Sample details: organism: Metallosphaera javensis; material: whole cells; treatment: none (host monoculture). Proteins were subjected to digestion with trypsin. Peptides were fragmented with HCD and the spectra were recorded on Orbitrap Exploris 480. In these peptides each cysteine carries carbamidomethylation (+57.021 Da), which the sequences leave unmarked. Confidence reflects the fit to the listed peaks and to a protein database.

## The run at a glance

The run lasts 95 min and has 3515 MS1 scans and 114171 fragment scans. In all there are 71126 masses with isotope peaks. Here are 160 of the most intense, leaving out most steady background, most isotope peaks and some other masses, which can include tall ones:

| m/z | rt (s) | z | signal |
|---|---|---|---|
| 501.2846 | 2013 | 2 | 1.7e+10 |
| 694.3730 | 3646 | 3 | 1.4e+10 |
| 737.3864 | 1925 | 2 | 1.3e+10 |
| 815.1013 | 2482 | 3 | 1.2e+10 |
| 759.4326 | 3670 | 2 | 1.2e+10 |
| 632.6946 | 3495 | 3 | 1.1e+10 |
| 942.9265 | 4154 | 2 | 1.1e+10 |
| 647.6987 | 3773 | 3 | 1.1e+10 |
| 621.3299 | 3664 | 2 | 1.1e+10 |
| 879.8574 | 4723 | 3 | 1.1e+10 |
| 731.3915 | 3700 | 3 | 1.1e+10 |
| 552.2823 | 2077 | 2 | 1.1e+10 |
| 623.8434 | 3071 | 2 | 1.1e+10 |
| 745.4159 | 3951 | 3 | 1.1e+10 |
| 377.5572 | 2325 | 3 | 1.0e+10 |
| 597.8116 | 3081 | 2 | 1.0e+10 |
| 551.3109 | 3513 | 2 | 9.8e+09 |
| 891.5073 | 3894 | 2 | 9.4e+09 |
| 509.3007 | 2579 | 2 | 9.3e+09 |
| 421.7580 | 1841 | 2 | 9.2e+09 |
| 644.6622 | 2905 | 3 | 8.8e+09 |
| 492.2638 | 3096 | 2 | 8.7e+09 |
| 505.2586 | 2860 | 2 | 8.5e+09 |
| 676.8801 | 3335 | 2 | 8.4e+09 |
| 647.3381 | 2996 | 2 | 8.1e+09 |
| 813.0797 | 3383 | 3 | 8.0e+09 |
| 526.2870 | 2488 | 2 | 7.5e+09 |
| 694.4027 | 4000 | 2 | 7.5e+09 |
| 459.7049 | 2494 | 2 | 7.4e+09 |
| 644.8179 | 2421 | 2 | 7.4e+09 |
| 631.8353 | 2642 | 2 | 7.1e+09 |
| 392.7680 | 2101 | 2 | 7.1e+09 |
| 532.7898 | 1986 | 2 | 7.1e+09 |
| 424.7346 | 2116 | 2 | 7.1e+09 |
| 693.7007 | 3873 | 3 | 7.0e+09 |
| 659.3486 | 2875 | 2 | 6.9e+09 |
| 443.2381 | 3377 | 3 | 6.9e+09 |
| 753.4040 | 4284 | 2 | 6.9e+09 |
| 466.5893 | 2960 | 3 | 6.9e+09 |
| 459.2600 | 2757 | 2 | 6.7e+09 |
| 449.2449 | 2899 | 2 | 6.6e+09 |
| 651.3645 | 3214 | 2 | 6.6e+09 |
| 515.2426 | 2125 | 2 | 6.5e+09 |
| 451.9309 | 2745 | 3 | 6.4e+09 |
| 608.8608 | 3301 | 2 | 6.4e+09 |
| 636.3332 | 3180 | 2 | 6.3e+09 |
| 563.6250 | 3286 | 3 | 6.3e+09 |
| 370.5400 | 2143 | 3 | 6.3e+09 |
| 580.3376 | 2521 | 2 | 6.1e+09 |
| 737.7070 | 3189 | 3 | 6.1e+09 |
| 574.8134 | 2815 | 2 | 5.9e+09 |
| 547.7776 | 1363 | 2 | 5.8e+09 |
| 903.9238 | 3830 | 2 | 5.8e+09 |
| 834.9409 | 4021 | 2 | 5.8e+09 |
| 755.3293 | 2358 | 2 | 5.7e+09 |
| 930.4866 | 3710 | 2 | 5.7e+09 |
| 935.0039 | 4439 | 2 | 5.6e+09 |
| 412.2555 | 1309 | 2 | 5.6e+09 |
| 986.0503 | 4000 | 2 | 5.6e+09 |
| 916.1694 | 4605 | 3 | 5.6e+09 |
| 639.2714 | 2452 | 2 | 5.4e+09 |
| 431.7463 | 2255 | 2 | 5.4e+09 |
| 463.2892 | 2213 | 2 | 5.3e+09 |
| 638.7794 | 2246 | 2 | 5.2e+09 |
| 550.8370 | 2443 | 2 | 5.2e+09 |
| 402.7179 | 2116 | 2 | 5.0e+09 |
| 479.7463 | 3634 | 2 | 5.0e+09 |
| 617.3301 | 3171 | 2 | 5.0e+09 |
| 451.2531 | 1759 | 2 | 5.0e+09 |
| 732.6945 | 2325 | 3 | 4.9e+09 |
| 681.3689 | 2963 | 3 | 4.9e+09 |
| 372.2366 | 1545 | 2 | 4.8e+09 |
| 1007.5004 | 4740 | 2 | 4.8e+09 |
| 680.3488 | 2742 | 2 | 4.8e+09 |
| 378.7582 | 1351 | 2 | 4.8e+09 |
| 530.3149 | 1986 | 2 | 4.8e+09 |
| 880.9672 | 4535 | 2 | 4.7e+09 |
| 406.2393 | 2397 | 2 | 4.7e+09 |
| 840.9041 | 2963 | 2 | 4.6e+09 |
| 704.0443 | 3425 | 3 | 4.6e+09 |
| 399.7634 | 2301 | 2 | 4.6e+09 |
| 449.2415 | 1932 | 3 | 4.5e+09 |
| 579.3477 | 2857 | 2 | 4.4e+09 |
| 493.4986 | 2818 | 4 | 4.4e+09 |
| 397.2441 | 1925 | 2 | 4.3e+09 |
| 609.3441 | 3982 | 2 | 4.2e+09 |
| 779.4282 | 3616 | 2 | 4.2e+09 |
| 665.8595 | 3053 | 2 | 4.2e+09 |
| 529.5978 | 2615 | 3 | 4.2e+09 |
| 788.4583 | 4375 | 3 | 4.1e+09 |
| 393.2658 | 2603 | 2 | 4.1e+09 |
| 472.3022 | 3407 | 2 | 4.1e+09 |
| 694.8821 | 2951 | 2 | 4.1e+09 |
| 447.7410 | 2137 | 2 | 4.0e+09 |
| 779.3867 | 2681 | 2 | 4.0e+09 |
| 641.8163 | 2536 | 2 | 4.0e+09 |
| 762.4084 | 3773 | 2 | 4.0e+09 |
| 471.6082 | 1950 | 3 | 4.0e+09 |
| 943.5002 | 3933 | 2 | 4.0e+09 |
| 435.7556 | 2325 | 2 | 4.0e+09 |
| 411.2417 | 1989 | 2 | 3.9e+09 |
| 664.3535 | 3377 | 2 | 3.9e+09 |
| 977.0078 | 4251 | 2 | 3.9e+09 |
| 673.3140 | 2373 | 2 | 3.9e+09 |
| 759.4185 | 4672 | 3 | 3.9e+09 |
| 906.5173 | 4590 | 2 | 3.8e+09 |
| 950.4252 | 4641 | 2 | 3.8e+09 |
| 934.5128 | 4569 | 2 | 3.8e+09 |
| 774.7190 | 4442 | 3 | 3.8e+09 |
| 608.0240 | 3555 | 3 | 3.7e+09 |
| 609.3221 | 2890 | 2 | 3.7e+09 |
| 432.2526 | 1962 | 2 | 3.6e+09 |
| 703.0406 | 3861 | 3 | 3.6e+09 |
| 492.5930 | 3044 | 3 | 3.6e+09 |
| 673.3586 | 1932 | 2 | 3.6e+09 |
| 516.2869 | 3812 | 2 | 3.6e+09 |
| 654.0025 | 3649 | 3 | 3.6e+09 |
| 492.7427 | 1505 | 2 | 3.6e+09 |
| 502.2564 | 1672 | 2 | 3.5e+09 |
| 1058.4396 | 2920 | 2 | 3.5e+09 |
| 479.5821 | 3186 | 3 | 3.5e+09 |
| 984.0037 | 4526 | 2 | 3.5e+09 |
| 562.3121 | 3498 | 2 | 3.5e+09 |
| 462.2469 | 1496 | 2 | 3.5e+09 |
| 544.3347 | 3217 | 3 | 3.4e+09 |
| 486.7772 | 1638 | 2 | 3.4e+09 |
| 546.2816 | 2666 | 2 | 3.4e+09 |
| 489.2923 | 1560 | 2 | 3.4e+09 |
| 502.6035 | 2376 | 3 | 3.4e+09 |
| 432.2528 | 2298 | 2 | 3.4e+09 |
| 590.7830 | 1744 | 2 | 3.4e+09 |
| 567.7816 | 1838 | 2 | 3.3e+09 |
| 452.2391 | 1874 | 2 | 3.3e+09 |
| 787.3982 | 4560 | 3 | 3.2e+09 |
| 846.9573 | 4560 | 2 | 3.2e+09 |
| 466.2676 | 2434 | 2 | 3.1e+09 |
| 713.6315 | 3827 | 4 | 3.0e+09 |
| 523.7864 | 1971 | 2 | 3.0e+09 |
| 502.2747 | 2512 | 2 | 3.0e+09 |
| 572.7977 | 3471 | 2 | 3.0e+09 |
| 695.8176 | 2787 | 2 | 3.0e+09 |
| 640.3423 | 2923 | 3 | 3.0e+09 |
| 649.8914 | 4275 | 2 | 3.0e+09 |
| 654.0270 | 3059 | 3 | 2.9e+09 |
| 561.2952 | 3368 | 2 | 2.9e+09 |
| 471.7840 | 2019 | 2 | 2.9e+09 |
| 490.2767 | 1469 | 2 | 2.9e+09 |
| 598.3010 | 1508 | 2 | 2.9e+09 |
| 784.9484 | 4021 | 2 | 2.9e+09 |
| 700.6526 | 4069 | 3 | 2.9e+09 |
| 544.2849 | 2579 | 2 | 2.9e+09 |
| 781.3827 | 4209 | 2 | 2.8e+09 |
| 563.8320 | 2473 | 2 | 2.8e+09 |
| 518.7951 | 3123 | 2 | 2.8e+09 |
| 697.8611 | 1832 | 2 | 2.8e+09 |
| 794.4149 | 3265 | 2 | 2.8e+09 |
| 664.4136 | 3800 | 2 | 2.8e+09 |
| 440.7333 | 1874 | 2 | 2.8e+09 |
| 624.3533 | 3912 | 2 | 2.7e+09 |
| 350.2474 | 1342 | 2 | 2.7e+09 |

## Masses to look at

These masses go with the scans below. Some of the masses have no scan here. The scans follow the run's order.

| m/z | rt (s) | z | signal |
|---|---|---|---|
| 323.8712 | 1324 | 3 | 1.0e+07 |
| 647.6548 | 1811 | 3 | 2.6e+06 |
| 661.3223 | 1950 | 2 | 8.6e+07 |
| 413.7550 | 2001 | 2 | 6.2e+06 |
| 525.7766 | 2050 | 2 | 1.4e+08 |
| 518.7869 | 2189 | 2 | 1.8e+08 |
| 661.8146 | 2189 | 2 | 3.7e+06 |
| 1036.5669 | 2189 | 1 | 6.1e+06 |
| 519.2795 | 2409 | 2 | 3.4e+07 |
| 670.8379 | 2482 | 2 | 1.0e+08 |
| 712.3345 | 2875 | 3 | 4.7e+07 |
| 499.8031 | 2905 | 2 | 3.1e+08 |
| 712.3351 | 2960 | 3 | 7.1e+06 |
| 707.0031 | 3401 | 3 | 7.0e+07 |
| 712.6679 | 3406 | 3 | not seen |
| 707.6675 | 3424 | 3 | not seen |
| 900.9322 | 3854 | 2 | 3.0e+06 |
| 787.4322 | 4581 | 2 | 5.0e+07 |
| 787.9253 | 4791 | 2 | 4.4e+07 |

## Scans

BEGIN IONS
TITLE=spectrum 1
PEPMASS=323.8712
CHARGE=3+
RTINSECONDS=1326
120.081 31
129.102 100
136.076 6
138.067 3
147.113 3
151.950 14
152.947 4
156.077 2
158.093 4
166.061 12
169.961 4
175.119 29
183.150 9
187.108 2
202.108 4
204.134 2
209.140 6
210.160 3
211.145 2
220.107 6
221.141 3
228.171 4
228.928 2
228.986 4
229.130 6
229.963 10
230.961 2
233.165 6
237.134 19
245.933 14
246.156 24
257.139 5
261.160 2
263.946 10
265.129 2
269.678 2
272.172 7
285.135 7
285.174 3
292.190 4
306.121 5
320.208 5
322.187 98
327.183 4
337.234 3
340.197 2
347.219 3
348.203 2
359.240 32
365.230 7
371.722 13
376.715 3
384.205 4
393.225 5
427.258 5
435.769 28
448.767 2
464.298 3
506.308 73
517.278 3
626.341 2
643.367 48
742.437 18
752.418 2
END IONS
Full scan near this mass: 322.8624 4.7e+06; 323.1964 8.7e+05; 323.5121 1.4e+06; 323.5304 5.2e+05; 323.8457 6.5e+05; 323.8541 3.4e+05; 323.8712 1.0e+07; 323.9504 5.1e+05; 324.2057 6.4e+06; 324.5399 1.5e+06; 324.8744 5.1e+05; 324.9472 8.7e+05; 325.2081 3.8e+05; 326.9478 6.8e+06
Labelled peaks: y1+ at 175.119, y2+ at 246.156, y3+ at 359.240, y4+ at 506.308, y5+ at 643.367, y5++ at 322.187, y6+ at 742.437, y6++ at 371.722, y7++ at 435.769, b2+ at 228.171, b4+ at 464.298, y1-NH3+ at 158.093, y2-NH3+ at 229.130, y5-NH3+ at 626.341, y7-NH3++ at 427.258, b2-H2O+ at 210.160, b2-NH3+ at 211.145, int(VH-CO) at 209.140, int(FI-CO) at 233.165, int(VH) at 237.134, int(HF-CO) at 257.139, int(FI) at 261.160, int(HF) at 285.135, int(KVH) at 365.230, int(VHF) at 384.205, imm(F) at 120.081
Rank 1: VKVHFIAR (99%)

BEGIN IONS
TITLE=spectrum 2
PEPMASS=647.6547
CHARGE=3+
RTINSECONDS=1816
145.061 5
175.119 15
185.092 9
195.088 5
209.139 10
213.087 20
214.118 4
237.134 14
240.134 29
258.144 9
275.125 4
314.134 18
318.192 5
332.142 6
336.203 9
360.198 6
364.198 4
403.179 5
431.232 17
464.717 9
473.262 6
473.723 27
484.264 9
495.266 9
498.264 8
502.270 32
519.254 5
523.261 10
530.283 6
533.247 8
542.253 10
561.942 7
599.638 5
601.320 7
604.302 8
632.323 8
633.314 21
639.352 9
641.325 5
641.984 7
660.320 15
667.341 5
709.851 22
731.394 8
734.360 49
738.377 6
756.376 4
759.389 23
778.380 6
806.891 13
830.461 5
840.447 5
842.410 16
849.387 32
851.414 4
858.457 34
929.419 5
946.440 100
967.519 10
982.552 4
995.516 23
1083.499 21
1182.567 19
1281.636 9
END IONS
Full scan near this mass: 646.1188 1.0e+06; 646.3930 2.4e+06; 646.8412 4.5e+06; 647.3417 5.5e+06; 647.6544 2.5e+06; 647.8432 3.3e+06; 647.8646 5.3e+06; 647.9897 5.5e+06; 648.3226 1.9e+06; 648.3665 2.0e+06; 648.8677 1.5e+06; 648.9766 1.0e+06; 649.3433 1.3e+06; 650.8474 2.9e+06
Labelled peaks: y1+ at 175.119, y3+ at 360.198, y4+ at 431.232, y5+ at 502.270, y6+ at 633.314, y7+ at 734.360, y8+ at 849.387, y9+ at 946.440, y9++ at 473.723, y10+ at 1083.499, y10++ at 542.253, y11+ at 1182.567, y12+ at 1281.636, y12++ at 641.325, y13++ at 709.851, y14++ at 778.380, y15++ at 806.891, y16++ at 842.410, y16+++ at 561.942, y17+++ at 599.638, b2+ at 145.061, b3+ at 258.144, b6+ at 523.261, b7+ at 660.320, b8+ at 759.389, b9+ at 858.457, b10+ at 995.516, b10++ at 498.264, b12++ at 604.302, y9-NH3+ at 929.419, y9-H2O++ at 464.717, y10-H2O++ at 533.247, b3-H2O+ at 240.134, b9-H2O+ at 840.447, a6+ at 495.266, a7+ at 632.323, a8+ at 731.394, a9+ at 830.461, a10+ at 967.519, parent-NH3+++ at 641.984, int(PD-CO) at 185.092, int(GH) at 195.088, int(HV-CO) at 209.139, int(PD) at 213.087, int(AAA) at 214.118, int(HV) at 237.134, int(HH) at 275.125, int(PDT) at 314.134, int(HVV) at 336.203, int(HHVV) at 473.262
Rank 1: GSLAGHHVVHPDTMAAANR (99%)

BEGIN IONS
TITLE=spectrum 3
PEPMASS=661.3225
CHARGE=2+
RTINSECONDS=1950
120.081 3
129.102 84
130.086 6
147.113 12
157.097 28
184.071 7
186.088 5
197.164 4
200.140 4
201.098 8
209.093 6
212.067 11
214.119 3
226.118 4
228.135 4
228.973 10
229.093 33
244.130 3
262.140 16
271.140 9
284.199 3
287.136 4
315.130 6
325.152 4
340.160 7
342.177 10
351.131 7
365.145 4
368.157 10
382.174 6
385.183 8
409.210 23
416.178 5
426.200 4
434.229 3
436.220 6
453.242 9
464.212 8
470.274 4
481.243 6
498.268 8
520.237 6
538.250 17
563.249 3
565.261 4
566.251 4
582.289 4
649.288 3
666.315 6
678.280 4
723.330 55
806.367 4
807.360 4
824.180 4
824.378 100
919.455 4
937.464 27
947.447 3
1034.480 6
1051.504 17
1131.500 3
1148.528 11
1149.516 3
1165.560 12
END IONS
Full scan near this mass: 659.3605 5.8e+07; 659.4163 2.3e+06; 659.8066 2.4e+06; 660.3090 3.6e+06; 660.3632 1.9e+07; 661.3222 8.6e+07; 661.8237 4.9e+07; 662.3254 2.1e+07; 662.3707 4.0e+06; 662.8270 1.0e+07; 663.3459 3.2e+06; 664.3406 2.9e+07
Labelled peaks: y1+ at 147.113, y2+ at 262.140, y3+ at 409.210, y4+ at 538.250, y5+ at 666.315, y6+ at 723.330, y7+ at 824.378, y8+ at 937.464, y9+ at 1051.504, y10+ at 1165.560, b2+ at 157.097, b3+ at 271.140, b4+ at 385.183, b5+ at 498.268, y1-NH3+ at 130.086, y2-H2O+ at 244.130, y4-H2O+ at 520.237, y5-NH3+ at 649.288, y7-H2O+ at 806.367, y7-NH3+ at 807.360, y8-H2O+ at 919.455, y9-NH3+ at 1034.480, y10-NH3+ at 1148.528, b4-NH3+ at 368.157, b5-NH3+ at 481.243, b6-NH3+ at 582.289, a2+ at 129.102, a5+ at 470.274, int(GQ) at 186.088, int(NL-CO) at 200.140, int(NN-CO) at 201.098, int(VN) at 214.119, int(NL) at 228.135, int(NN) at 229.093, int(TGQ) at 287.136, int(GQE) at 315.130, int(NNL) at 342.177, int(TGQE) at 416.178, imm(F) at 120.081
Rank 1: GVNNLTGQEFDK (99%)

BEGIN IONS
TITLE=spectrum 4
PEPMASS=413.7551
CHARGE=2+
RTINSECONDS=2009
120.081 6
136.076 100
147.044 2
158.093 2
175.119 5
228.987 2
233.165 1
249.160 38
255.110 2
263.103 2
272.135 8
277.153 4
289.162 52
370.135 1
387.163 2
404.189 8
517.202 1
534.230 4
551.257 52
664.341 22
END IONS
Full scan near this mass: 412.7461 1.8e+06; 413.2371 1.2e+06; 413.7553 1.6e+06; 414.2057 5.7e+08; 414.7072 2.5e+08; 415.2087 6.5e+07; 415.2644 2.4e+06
Labelled peaks: no ion series assigned
Rank 1: unidentified

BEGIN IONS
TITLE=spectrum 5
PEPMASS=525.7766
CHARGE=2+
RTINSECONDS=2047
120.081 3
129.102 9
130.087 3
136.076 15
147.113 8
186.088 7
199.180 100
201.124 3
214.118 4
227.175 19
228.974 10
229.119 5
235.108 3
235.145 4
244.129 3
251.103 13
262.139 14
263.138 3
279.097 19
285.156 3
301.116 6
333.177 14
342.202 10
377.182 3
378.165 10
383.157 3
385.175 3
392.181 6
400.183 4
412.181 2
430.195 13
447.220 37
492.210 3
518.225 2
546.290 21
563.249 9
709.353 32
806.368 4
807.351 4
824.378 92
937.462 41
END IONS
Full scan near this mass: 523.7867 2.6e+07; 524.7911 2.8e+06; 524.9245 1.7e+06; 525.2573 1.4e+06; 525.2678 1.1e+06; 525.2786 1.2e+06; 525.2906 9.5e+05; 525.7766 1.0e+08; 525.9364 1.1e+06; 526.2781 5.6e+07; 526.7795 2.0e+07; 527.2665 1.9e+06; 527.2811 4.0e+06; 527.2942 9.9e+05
Labelled peaks: y1+ at 147.113, y2+ at 262.139, y3+ at 333.177, y4+ at 447.220, y5+ at 546.290, y6+ at 709.353, y7+ at 824.378, y8+ at 937.462, b2+ at 227.175, b3+ at 342.202, y1-H2O+ at 129.102, y1-NH3+ at 130.087, y2-H2O+ at 244.129, y4-NH3+ at 430.195, y7-H2O+ at 806.368, y7-NH3+ at 807.351, a2+ at 199.180, int(NA) at 186.088, int(LD-CO) at 201.124, int(VN) at 214.118, int(LD) at 229.119, int(YV-CO) at 235.145, int(DY-CO) at 251.103, int(YV) at 263.138, int(DY) at 279.097, int(VNA) at 285.156, int(NAD) at 301.116, int(YVN) at 377.182, int(DYV) at 378.165, int(LDY) at 392.181, int(VNAD) at 400.183, int(DYVN) at 492.210, imm(Y) at 136.076
Rank 1: ILDYVNADK (99%)

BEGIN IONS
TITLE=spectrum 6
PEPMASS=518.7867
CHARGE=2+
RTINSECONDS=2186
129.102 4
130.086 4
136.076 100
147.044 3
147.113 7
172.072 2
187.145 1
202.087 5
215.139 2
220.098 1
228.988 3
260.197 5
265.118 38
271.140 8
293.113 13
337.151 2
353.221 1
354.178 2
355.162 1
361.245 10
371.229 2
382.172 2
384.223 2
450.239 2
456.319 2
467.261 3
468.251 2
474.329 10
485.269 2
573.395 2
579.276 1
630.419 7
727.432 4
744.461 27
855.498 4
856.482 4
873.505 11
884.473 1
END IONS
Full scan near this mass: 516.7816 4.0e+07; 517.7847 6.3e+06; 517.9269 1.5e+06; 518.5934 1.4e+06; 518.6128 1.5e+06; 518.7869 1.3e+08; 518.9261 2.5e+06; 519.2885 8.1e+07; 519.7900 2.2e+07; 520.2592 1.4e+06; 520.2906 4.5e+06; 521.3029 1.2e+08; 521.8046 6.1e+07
Labelled peaks: y1+ at 147.113, y2+ at 260.197, y3+ at 361.245, y4+ at 474.329, y5+ at 573.395, y6+ at 630.419, y7+ at 744.461, y8+ at 873.505, b2+ at 293.113, y1-H2O+ at 129.102, y1-NH3+ at 130.086, y4-H2O+ at 456.319, y7-NH3+ at 727.432, y8-H2O+ at 855.498, y8-NH3+ at 856.482, a2+ at 265.118, int(NG) at 172.072, int(LT-CO) at 187.145, int(LT) at 215.139, int(NGV) at 271.140, int(GVLT) at 371.229, int(NGVL) at 384.223, imm(Y) at 136.076
Rank 1: YENGVLTLK (99%)

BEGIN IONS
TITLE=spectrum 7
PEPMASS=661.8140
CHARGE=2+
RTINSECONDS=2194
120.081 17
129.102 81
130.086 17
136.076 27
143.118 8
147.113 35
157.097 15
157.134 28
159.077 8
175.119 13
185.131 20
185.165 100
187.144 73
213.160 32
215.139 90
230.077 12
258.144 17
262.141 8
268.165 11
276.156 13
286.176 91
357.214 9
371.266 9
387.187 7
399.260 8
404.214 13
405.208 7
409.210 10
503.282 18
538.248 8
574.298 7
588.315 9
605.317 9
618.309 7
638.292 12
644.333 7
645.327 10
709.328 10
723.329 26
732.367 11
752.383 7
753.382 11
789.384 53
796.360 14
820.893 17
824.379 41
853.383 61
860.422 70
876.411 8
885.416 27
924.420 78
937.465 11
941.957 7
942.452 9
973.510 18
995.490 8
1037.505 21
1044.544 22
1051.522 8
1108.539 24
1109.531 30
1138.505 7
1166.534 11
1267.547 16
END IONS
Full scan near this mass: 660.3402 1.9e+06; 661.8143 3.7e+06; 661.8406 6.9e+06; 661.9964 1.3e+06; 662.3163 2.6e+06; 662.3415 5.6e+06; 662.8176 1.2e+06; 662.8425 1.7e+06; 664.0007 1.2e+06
Compared with scan 3, this peptide measures about 0.98 Da heavier. Recurring here: scan 3's y1+, y2+, y3+, y4+, y6+, y7+, y8+ and y9+. Moved by the same mass: that scan's y10+ to 1166.534.
Labelled peaks: y1+ at 147.113, y2+ at 262.141, y3+ at 409.210, y4+ at 538.248, y6+ at 723.329, y7+ at 824.379, y8+ at 937.465, y9+ at 1051.522, y10+ at 1166.534, b2+ at 157.097, y1-NH3+ at 130.086, a2+ at 129.102, imm(F) at 120.081
Rank 1: GVN(+0.98)NLTGQEFDK (90%); alternatively GVNN(+0.98)LTGQEFDK (10%)

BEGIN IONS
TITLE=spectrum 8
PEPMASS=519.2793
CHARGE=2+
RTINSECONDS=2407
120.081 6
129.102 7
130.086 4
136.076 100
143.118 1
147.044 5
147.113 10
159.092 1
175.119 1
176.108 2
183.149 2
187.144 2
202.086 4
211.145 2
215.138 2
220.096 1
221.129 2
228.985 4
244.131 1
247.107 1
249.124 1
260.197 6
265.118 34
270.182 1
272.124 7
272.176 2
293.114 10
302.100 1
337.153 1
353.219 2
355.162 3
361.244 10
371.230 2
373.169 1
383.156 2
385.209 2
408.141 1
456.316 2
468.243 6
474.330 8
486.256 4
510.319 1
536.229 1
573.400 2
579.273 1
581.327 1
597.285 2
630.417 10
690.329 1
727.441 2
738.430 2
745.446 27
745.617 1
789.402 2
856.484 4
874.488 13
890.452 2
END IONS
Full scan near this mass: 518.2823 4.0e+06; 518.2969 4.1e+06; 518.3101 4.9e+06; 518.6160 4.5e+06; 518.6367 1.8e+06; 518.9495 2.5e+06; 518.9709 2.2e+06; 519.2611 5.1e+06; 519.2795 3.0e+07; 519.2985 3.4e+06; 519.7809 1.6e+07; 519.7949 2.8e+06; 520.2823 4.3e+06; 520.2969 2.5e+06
Compared with scan 6, the neutral mass is about 0.99 Da heavier. The peaks in common include that scan's b2+, y1+, y2+, y3+, y4+, y5+ and y6+. Shifted by that mass: that scan's y7+ to 745.446, y8+ to 874.488.
Labelled peaks: y1+ at 147.113, y2+ at 260.197, y3+ at 361.244, y4+ at 474.330, y5+ at 573.400, y6+ at 630.417, y7+ at 745.446, y8+ at 874.488, b2+ at 293.114, b3+ at 408.141, y1-H2O+ at 129.102, y1-NH3+ at 130.086, y4-H2O+ at 456.316, y7-H2O+ at 727.441, y8-H2O+ at 856.484, a2+ at 265.118, int(LT-CO) at 187.144, int(LT) at 215.138, int(GVL) at 270.182, int(N(+0.98)GV) at 272.124, int(EN(+0.98)G) at 302.100, int(GVLT) at 371.230, int(N(+0.98)GVL) at 385.209, imm(Y) at 136.076
Rank 1: YEN(+0.98)GVLTLK (99%)

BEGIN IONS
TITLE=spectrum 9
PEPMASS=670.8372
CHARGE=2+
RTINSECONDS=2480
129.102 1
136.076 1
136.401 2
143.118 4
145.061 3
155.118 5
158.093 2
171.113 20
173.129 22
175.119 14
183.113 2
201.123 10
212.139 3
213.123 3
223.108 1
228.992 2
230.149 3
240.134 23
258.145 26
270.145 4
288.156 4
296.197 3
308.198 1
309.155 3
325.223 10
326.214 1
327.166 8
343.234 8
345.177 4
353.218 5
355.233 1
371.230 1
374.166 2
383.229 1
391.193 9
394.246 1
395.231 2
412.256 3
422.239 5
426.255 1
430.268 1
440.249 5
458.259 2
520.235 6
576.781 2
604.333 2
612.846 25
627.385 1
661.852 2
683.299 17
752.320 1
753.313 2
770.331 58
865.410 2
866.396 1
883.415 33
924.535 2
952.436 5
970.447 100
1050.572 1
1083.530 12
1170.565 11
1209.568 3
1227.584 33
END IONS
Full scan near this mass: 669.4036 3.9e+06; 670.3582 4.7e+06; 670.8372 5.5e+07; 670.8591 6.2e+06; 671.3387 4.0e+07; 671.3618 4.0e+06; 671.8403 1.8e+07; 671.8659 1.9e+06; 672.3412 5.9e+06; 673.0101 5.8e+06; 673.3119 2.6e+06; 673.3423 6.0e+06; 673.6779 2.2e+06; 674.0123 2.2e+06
Labelled peaks: y1+ at 175.119, y3+ at 391.193, y4+ at 520.235, y5+ at 683.299, y6+ at 770.331, y7+ at 883.415, y8+ at 970.447, y9+ at 1083.530, y10+ at 1170.565, y11+ at 1227.584, b2+ at 171.113, b3+ at 258.145, b4+ at 371.230, b5+ at 458.259, y1-NH3+ at 158.093, y3-NH3+ at 374.166, y6-H2O+ at 752.320, y7-H2O+ at 865.410, y7-NH3+ at 866.396, y8-H2O+ at 952.436, y10-H2O++ at 576.781, y11-H2O+ at 1209.568, b3-H2O+ at 240.134, b4-H2O+ at 353.218, b5-H2O+ at 440.249, a2+ at 143.118, a3+ at 230.149, a4+ at 343.234, a5+ at 430.268, int(GS) at 145.061, int(SI-CO) at 173.129, int(SI-H2O) at 183.113, int(SI) at 201.123, int(SIS-H2O) at 270.145, int(SIS) at 288.156, int(GSIS) at 345.177, imm(Y) at 136.076
Rank 1: IGSISLSYESER (99%)

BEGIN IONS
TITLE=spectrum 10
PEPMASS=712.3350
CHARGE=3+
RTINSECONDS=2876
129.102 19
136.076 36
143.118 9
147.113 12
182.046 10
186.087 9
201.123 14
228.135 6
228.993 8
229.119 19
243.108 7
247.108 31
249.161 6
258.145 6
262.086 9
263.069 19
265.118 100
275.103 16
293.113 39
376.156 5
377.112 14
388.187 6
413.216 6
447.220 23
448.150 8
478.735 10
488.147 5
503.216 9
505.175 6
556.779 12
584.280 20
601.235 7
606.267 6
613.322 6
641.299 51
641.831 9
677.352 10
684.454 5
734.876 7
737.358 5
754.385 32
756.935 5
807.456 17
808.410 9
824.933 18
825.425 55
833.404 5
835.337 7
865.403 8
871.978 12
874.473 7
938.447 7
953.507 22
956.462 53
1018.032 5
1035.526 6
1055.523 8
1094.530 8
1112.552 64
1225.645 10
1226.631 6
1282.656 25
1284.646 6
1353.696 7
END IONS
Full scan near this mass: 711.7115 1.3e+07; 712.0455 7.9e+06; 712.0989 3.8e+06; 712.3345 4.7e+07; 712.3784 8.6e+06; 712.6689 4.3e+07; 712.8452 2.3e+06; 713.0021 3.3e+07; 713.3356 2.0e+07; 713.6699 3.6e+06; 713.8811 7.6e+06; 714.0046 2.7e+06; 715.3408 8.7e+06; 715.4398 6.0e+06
Labelled peaks: y1+ at 147.113, y4+ at 447.220, y5+ at 584.280, y6+ at 641.299, y7+ at 754.385, y8+ at 825.425, y8++ at 413.216, y9+ at 956.462, y9++ at 478.735, y10+ at 1055.523, y11+ at 1112.552, y11++ at 556.779, y12+ at 1225.645, y12++ at 613.322, y13+ at 1282.656, y13++ at 641.831, y14+ at 1353.696, y14++ at 677.352, y17++ at 865.403, b2+ at 293.113, y1-H2O+ at 129.102, y2-H2O+ at 258.145, y7-NH3+ at 737.358, y9-H2O+ at 938.447, y17-CH4SO++ at 833.404, b2-H2O+ at 275.103, b3-H2O+ at 388.187, b4-H2O+ at 503.216, b7-H2O+ at 835.337, a2+ at 265.118, int(NA) at 186.087, int(ID-CO) at 201.123, int(GIG) at 228.135, int(ID) at 229.119, int(NAG) at 243.108, int(M(+15.99)N) at 262.086, int(DM(+15.99)) at 263.069, int(IDM(+15.99)) at 376.156, int(DM(+15.99)N) at 377.112, int(DM(+15.99)NA) at 448.150, imm(Y) at 136.076
Rank 1: EYIDM(+15.99)NAGIGVMALGHGNEK (99%)

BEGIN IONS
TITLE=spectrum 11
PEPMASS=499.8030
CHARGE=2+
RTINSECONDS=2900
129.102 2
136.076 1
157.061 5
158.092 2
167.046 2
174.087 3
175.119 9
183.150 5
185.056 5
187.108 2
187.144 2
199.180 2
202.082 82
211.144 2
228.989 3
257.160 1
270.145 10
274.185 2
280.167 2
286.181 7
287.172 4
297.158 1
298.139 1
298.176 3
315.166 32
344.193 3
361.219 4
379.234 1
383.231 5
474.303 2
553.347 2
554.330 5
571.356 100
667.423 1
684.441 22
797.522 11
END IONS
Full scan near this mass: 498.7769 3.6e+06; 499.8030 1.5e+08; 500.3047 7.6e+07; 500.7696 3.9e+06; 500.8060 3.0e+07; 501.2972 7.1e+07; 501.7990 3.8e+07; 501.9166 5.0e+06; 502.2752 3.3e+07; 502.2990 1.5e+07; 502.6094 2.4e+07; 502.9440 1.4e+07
Labelled peaks: y1+ at 175.119, y2+ at 274.185, y3+ at 361.219, y4+ at 474.303, y5+ at 571.356, y5++ at 286.181, y6+ at 684.441, y7+ at 797.522, b2+ at 202.082, b3+ at 315.166, y1-NH3+ at 158.092, y2-NH3+ at 257.160, y3-NH3+ at 344.193, y5-H2O+ at 553.347, y5-NH3+ at 554.330, b2-NH3+ at 185.056, b3-H2O+ at 297.158, b3-NH3+ at 298.139, a2+ at 174.087, a3+ at 287.172, int(LP-CO) at 183.150, int(SV) at 187.108, int(LP) at 211.144, int(PIS-H2O) at 280.167, int(PIS) at 298.176
Rank 1: SNLLPISVR (99%)

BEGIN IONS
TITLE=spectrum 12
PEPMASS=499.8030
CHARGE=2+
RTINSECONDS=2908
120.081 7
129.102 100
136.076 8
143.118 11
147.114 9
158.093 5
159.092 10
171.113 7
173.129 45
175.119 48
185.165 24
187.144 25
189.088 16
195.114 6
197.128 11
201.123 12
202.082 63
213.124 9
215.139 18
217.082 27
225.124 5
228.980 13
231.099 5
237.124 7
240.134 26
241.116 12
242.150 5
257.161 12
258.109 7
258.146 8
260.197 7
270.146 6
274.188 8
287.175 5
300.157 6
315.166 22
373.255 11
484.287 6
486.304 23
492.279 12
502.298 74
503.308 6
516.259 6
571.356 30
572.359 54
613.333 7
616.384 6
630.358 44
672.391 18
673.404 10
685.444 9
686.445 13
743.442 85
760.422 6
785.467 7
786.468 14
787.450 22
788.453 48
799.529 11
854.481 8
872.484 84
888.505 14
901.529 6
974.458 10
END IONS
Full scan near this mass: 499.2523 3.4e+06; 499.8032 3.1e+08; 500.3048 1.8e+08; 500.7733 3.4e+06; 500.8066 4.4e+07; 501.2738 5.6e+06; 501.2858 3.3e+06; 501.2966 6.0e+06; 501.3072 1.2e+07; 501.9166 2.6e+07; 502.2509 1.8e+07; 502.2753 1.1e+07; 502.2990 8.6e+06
Same precursor as scan 11 and at about the same time. The peaks in common include scan 11's b2+, b3+, y1+, y2+ and y5+.
Labelled peaks: y1+ at 175.119, y2+ at 274.188, y5+ at 571.356, b2+ at 202.082, b3+ at 315.166, y1-NH3+ at 158.093, y2-NH3+ at 257.161
Rank 1: SNLLPISVR (95%)

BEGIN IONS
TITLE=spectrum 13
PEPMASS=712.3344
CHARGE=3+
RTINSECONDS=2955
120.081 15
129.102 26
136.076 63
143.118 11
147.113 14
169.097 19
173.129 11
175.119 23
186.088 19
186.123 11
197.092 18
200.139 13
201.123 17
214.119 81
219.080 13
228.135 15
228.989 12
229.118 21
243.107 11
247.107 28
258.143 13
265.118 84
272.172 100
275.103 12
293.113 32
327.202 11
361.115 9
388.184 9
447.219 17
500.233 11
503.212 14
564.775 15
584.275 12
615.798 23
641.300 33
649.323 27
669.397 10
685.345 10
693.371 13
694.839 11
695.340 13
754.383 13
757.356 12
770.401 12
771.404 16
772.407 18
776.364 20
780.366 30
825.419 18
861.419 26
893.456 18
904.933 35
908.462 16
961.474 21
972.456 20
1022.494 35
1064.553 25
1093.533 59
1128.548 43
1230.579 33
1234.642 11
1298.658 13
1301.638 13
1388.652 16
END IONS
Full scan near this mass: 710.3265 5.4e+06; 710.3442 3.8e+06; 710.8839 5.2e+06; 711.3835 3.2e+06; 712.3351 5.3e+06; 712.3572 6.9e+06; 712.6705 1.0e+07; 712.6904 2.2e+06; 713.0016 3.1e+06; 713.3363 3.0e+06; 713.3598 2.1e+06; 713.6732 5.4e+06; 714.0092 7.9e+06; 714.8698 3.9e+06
Same precursor as scan 10. A modification may sit on another residue here, which would move the fragments between the two sites. Shared peaks include scan 10's b2+, y1+, y4+, y5+, y6+, y7+ and y8+.
Labelled peaks: y1+ at 147.113, y4+ at 447.219, y5+ at 584.275, y6+ at 641.300, y7+ at 754.383, y8+ at 825.419, y9+ at 972.456, y11+ at 1128.548, y11++ at 564.775, y13+ at 1298.658, y14++ at 685.345, b2+ at 293.113, y1-H2O+ at 129.102, y2-H2O+ at 258.143, y9-CH4SO+ at 908.462, y11-CH4SO+ at 1064.553, b2-H2O+ at 275.103, b3-H2O+ at 388.184, b4-H2O+ at 503.212, a2+ at 265.118, int(GIG) at 228.135, int(NAG) at 243.107, int(GIGV) at 327.202, int(DMN) at 361.115, imm(Y) at 136.076
Rank 1: EYIDMNAGIGVM(+15.99)ALGHGNEK (99%)

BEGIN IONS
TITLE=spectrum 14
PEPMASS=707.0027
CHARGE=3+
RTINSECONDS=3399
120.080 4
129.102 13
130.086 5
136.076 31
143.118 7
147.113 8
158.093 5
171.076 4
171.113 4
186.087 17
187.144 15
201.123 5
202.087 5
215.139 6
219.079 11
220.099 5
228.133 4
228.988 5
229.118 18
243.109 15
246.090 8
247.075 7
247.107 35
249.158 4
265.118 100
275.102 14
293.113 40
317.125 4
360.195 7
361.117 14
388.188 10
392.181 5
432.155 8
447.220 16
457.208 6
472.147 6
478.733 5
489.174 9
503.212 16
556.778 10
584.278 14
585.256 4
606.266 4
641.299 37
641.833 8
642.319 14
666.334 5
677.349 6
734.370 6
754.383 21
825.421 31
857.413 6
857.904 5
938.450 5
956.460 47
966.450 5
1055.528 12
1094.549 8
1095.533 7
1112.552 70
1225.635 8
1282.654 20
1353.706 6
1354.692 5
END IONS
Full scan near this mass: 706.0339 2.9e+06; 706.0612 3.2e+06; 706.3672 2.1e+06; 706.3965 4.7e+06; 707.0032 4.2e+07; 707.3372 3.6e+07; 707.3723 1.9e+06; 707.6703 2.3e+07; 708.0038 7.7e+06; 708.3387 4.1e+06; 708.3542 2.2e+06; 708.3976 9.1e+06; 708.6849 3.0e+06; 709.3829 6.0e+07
Compared with scan 13, the neutral mass is about 16.00 Da lighter. The peaks in common include that scan's b2+, y1+, y4+, y5+, y6+, y7+ and y8+. Shifted by that mass, divided by the ion's charge: that scan's y9+ to 956.460, y11+ to 1112.552, y11++ to 556.778, y13+ to 1282.654, y14++ to 677.349.
Labelled peaks: y1+ at 147.113, y4+ at 447.220, y5+ at 584.278, y6+ at 641.299, y7+ at 754.383, y8+ at 825.421, y9+ at 956.460, y9++ at 478.733, y10+ at 1055.528, y11+ at 1112.552, y11++ at 556.778, y12+ at 1225.635, y13+ at 1282.654, y13++ at 641.833, y14++ at 677.349, y15++ at 734.370, y17++ at 857.413, b2+ at 293.113, y1-H2O+ at 129.102, y1-NH3+ at 130.086, y9-H2O+ at 938.450, y11-H2O+ at 1094.549, y11-NH3+ at 1095.533, b2-H2O+ at 275.102, b3-H2O+ at 388.188, b4-H2O+ at 503.212, a2+ at 265.118, int(GI-CO) at 143.118, int(NA-CO) at 158.093, int(GI) at 171.113, int(NA) at 186.087, int(ID-CO) at 201.123, int(DM-CO) at 219.079, int(GIG) at 228.133, int(ID) at 229.118, int(NAG) at 243.109, int(MN) at 246.090, int(DM) at 247.075, int(MNA) at 317.125, int(DMN) at 361.117, int(YID) at 392.181, int(DMNA) at 432.155, imm(Y) at 136.076
Rank 1: EYIDMNAGIGVMALGHGNEK (99%)

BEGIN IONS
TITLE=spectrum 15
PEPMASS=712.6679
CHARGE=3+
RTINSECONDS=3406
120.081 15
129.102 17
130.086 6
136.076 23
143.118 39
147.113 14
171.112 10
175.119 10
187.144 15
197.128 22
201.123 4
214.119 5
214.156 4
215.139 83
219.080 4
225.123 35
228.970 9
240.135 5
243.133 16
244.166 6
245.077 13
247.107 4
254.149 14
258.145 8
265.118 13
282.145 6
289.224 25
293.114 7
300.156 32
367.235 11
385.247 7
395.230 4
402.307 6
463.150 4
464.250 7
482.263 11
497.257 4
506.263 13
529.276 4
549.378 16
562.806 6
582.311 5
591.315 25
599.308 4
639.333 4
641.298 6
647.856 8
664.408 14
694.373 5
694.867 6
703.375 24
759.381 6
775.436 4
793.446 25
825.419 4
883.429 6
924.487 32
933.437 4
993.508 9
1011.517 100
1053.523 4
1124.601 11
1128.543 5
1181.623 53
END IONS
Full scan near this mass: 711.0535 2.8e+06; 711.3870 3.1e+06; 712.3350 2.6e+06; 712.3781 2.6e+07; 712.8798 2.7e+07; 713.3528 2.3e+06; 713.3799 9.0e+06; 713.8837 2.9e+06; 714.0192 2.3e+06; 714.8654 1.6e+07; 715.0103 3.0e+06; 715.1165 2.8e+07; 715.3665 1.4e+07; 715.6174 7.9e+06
Labelled peaks: y1+ at 147.113, y6+ at 641.298, y8+ at 825.419, y11+ at 1128.543, b2+ at 293.114, y1-H2O+ at 129.102, y1-NH3+ at 130.086, y2-H2O+ at 258.145, a2+ at 265.118, imm(Y) at 136.076
Rank 1: EYIDMNAGIGVM(+15.99)ALGHGNEK as its M+1 isotope (65%)

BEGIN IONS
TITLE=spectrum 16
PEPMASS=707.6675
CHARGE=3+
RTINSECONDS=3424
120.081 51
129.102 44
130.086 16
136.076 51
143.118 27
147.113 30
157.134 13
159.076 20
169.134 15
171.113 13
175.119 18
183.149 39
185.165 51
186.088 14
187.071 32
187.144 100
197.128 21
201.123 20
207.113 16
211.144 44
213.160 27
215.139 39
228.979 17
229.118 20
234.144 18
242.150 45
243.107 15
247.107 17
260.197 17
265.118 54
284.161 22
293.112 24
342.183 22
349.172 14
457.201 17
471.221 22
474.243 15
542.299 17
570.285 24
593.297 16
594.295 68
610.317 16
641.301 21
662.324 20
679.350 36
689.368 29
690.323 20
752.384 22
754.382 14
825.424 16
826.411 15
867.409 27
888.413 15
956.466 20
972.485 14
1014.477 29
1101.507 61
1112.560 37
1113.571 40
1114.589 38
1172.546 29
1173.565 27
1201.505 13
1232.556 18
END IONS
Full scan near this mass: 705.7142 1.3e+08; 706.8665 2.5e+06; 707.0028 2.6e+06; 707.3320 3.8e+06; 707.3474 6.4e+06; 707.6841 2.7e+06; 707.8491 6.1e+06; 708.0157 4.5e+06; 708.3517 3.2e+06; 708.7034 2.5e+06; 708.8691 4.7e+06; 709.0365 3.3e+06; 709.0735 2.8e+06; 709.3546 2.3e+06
Labelled peaks: y1+ at 147.113, y6+ at 641.301, y7+ at 754.382, y8+ at 825.424, y9+ at 956.466, y11+ at 1112.560, b2+ at 293.112, y1-H2O+ at 129.102, y1-NH3+ at 130.086, a2+ at 265.118, imm(Y) at 136.076, y11+ isotope at 1113.571
Rank 1: EYIDMN(+0.98)AGIGVMALGHGNEK as its M+1 isotope (70%); alternatively EYIDMNAGIGVMALGHGNEK as its M+2 isotope (15%)

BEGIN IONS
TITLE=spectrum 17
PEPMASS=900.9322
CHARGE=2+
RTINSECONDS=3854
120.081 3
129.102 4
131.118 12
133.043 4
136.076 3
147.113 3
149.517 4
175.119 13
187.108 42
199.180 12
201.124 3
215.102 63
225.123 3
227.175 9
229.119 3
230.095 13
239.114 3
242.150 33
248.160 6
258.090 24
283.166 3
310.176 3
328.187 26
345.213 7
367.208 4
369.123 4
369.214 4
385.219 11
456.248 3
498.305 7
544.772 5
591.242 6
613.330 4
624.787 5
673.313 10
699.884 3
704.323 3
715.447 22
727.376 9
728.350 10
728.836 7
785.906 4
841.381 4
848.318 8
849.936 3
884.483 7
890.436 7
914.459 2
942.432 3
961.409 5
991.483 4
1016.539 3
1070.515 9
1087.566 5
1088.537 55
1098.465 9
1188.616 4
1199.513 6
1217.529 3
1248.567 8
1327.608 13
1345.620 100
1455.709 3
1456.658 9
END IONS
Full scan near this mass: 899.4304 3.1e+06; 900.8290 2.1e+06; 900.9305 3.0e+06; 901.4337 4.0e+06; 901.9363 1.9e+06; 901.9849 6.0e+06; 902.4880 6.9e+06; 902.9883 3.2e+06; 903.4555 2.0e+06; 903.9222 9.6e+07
Labelled peaks: y1+ at 147.113, y2+ at 248.160, y3+ at 385.219, y4+ at 498.305, y5+ at 613.330, y6+ at 727.376, y7+ at 890.436, y8+ at 991.483, y9+ at 1088.537, y9++ at 544.772, y10+ at 1248.567, y10++ at 624.787, y11+ at 1345.620, y11++ at 673.313, b2+ at 215.102, b3+ at 328.187, b4+ at 456.248, y1-H2O+ at 129.102, y3-H2O+ at 367.208, y11-H2O+ at 1327.608, y12-NH3+ at 1456.658, y12-NH3++ at 728.836, b3-H2O+ at 310.176, a2+ at 187.108, int(DI-CO) at 201.124, int(DI) at 229.119, int(PC-CO) at 230.095, int(HT) at 239.114, int(LQ) at 242.150, int(PC) at 258.090, int(PTYND) at 591.242, int(PTYNDI) at 704.323, imm(C(cam)) at 133.043, imm(Y) at 136.076
Rank 1: DVLQPCPTYNDIHTK (99%)

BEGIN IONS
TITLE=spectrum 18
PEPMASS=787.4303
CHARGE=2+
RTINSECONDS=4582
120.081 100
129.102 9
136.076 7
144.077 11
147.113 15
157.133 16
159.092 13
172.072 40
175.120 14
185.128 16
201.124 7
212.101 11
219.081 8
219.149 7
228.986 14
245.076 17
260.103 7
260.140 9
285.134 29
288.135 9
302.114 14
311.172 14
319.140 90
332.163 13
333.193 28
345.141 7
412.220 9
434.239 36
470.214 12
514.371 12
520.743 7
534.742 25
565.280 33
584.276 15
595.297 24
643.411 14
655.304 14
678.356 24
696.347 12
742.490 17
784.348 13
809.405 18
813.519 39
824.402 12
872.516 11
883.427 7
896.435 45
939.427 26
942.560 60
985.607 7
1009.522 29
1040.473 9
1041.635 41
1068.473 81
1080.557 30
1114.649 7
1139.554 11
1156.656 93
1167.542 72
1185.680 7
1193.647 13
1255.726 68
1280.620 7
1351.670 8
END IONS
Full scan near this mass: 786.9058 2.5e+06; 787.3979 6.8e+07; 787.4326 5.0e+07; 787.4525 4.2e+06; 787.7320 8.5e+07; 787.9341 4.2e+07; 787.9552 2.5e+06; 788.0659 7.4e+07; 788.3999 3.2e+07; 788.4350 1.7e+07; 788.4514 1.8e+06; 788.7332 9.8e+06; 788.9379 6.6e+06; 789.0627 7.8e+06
Labelled peaks: y1+ at 175.120, y4+ at 514.371, y5+ at 643.411, y6+ at 742.490, y7+ at 813.519, y8+ at 942.560, y9+ at 1041.635, y10+ at 1156.656, y11+ at 1255.726, b2+ at 172.072, b3+ at 319.140, b3-NH3+ at 302.114, a2+ at 144.077, imm(F) at 120.081
Rank 1: NGFVDVEAVELILR (99%)
Probable second peptide in the scan: FHPNVTQDEVIALSMIMTWK [z=3] - y1+ at 147.113, b2+ at 285.134, y2+ at 333.193, y3+ at 434.239, y4+ at 565.280, b5+ at 595.297, b6+ at 696.347, y6+ at 809.405, b7+ at 824.402, y7+ at 896.435, b8+ at 939.427, y8+ at 1009.522, b9+ at 1068.473, y9+ at 1080.557, b10+ at 1167.542, y10+ at 1193.647, b11+ at 1280.620, b12+ at 1351.670

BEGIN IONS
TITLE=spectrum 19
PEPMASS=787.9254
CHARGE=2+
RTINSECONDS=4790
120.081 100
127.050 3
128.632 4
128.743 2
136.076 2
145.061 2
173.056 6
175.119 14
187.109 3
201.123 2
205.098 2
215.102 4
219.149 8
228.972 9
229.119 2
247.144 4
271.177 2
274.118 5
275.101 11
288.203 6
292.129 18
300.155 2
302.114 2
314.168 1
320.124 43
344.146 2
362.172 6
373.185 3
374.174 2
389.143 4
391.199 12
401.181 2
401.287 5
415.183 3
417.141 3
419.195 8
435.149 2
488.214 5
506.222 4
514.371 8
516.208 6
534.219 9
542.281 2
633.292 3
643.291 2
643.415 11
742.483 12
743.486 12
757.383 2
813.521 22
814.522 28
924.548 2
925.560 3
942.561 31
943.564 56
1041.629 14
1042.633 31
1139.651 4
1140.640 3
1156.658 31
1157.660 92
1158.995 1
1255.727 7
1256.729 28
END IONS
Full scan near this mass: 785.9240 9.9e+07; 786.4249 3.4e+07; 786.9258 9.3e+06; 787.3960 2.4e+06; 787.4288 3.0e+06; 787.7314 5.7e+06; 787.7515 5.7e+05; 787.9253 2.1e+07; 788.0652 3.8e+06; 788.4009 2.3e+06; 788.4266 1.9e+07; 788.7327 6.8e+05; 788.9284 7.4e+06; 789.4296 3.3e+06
Compared with scan 18, the neutral mass is about 0.99 Da heavier. Shared peaks include that scan's y4+, y5+, y6+, y7+, y8+, y9+, y10+ and y11+. Moved by the same mass: scan 18's b2+ to 173.056, b3+ to 320.124.
Labelled peaks: y1+ at 175.119, y2+ at 288.203, y3+ at 401.287, y4+ at 514.371, y5+ at 643.415, y6+ at 742.483, y7+ at 813.521, y8+ at 942.561, y9+ at 1041.629, y10+ at 1156.658, y11+ at 1255.727, b2+ at 173.056, b3+ at 320.124, b4+ at 419.195, b5+ at 534.219, b6+ at 633.292, y2-NH3+ at 271.177, y8-H2O+ at 924.548, b3-H2O+ at 302.114, b4-H2O+ at 401.181, b5-H2O+ at 516.208, a2+ at 145.061, a3+ at 292.129, a4+ at 391.199, a5+ at 506.222, int(VD-CO) at 187.109, int(VE-CO) at 201.123, int(GF) at 205.098, int(VD) at 215.102, int(FV-CO) at 219.149, int(VE) at 229.119, int(FV) at 247.144, int(VEA) at 300.155, int(DVE) at 344.146, int(FVD) at 362.172, int(DVEA) at 415.183, imm(F) at 120.081
Rank 1: N(+0.98)GFVDVEAVELILR (98%)

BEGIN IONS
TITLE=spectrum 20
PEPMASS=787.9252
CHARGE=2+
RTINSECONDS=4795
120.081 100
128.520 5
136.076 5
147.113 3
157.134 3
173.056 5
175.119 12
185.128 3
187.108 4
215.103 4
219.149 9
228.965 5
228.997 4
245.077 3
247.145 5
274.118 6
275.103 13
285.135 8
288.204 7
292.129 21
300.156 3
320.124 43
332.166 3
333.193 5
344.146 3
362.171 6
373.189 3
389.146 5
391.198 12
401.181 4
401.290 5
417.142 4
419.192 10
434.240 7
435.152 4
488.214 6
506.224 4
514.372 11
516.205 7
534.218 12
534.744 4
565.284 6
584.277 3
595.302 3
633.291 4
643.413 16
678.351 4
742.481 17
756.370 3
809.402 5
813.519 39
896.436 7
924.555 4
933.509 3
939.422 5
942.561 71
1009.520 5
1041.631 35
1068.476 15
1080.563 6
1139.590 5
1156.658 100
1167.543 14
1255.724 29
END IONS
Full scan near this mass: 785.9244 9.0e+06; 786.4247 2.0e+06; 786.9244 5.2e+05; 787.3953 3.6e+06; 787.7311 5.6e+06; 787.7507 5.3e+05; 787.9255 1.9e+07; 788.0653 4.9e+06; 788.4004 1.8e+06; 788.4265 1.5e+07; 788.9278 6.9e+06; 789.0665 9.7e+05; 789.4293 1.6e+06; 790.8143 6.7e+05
The same precursor as scan 19 and at about the same time. Shared peaks include that scan's y4+, y5+, y6+, y7+, y8+, y9+, y10+ and y11+.
Labelled peaks: y1+ at 175.119, y2+ at 288.204, y3+ at 401.290, y4+ at 514.372, y5+ at 643.413, y6+ at 742.481, y7+ at 813.519, y8+ at 942.561, y9+ at 1041.631, y10+ at 1156.658, y11+ at 1255.724, b2+ at 173.056, b3+ at 320.124, b4+ at 419.192, b5+ at 534.218, b6+ at 633.291, y8-H2O+ at 924.555, b4-H2O+ at 401.181, b5-H2O+ at 516.205, a3+ at 292.129, a4+ at 391.198, a5+ at 506.224, int(VD-CO) at 187.108, int(VD) at 215.103, int(FV-CO) at 219.149, int(FV) at 247.145, int(VEA) at 300.156, int(DVE) at 344.146, int(FVD) at 362.171, imm(F) at 120.081
Rank 1: N(+0.98)GFVDVEAVELILR (98%)

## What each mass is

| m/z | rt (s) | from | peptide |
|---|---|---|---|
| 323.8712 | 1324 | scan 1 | VKVHFIAR |
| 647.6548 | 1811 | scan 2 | GSLAGHHVVHPDTMAAANR |
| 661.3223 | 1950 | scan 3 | GVNNLTGQEFDK |
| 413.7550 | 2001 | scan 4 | unlabelled |
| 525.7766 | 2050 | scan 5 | ILDYVNADK |
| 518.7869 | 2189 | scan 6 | YENGVLTLK |
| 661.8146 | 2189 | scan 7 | GVN(+0.98)NLTGQEFDK (site uncertain) |
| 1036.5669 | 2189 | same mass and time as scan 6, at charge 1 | YENGVLTLK |
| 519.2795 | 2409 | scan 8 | YEN(+0.98)GVLTLK |
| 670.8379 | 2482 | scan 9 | IGSISLSYESER |
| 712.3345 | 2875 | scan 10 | EYIDM(+15.99)NAGIGVMALGHGNEK |
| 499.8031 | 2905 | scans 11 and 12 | SNLLPISVR |
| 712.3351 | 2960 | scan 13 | EYIDMNAGIGVM(+15.99)ALGHGNEK |
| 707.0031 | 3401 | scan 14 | EYIDMNAGIGVMALGHGNEK |
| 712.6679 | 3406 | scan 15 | EYIDMNAGIGVM(+15.99)ALGHGNEK as its M+1 isotope (uncertain) |
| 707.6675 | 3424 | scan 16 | EYIDMN(+0.98)AGIGVMALGHGNEK as its M+1 isotope (uncertain) |
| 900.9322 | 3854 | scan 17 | DVLQPCPTYNDIHTK |
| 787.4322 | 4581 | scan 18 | NGFVDVEAVELILR |
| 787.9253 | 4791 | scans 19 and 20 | N(+0.98)GFVDVEAVELILR |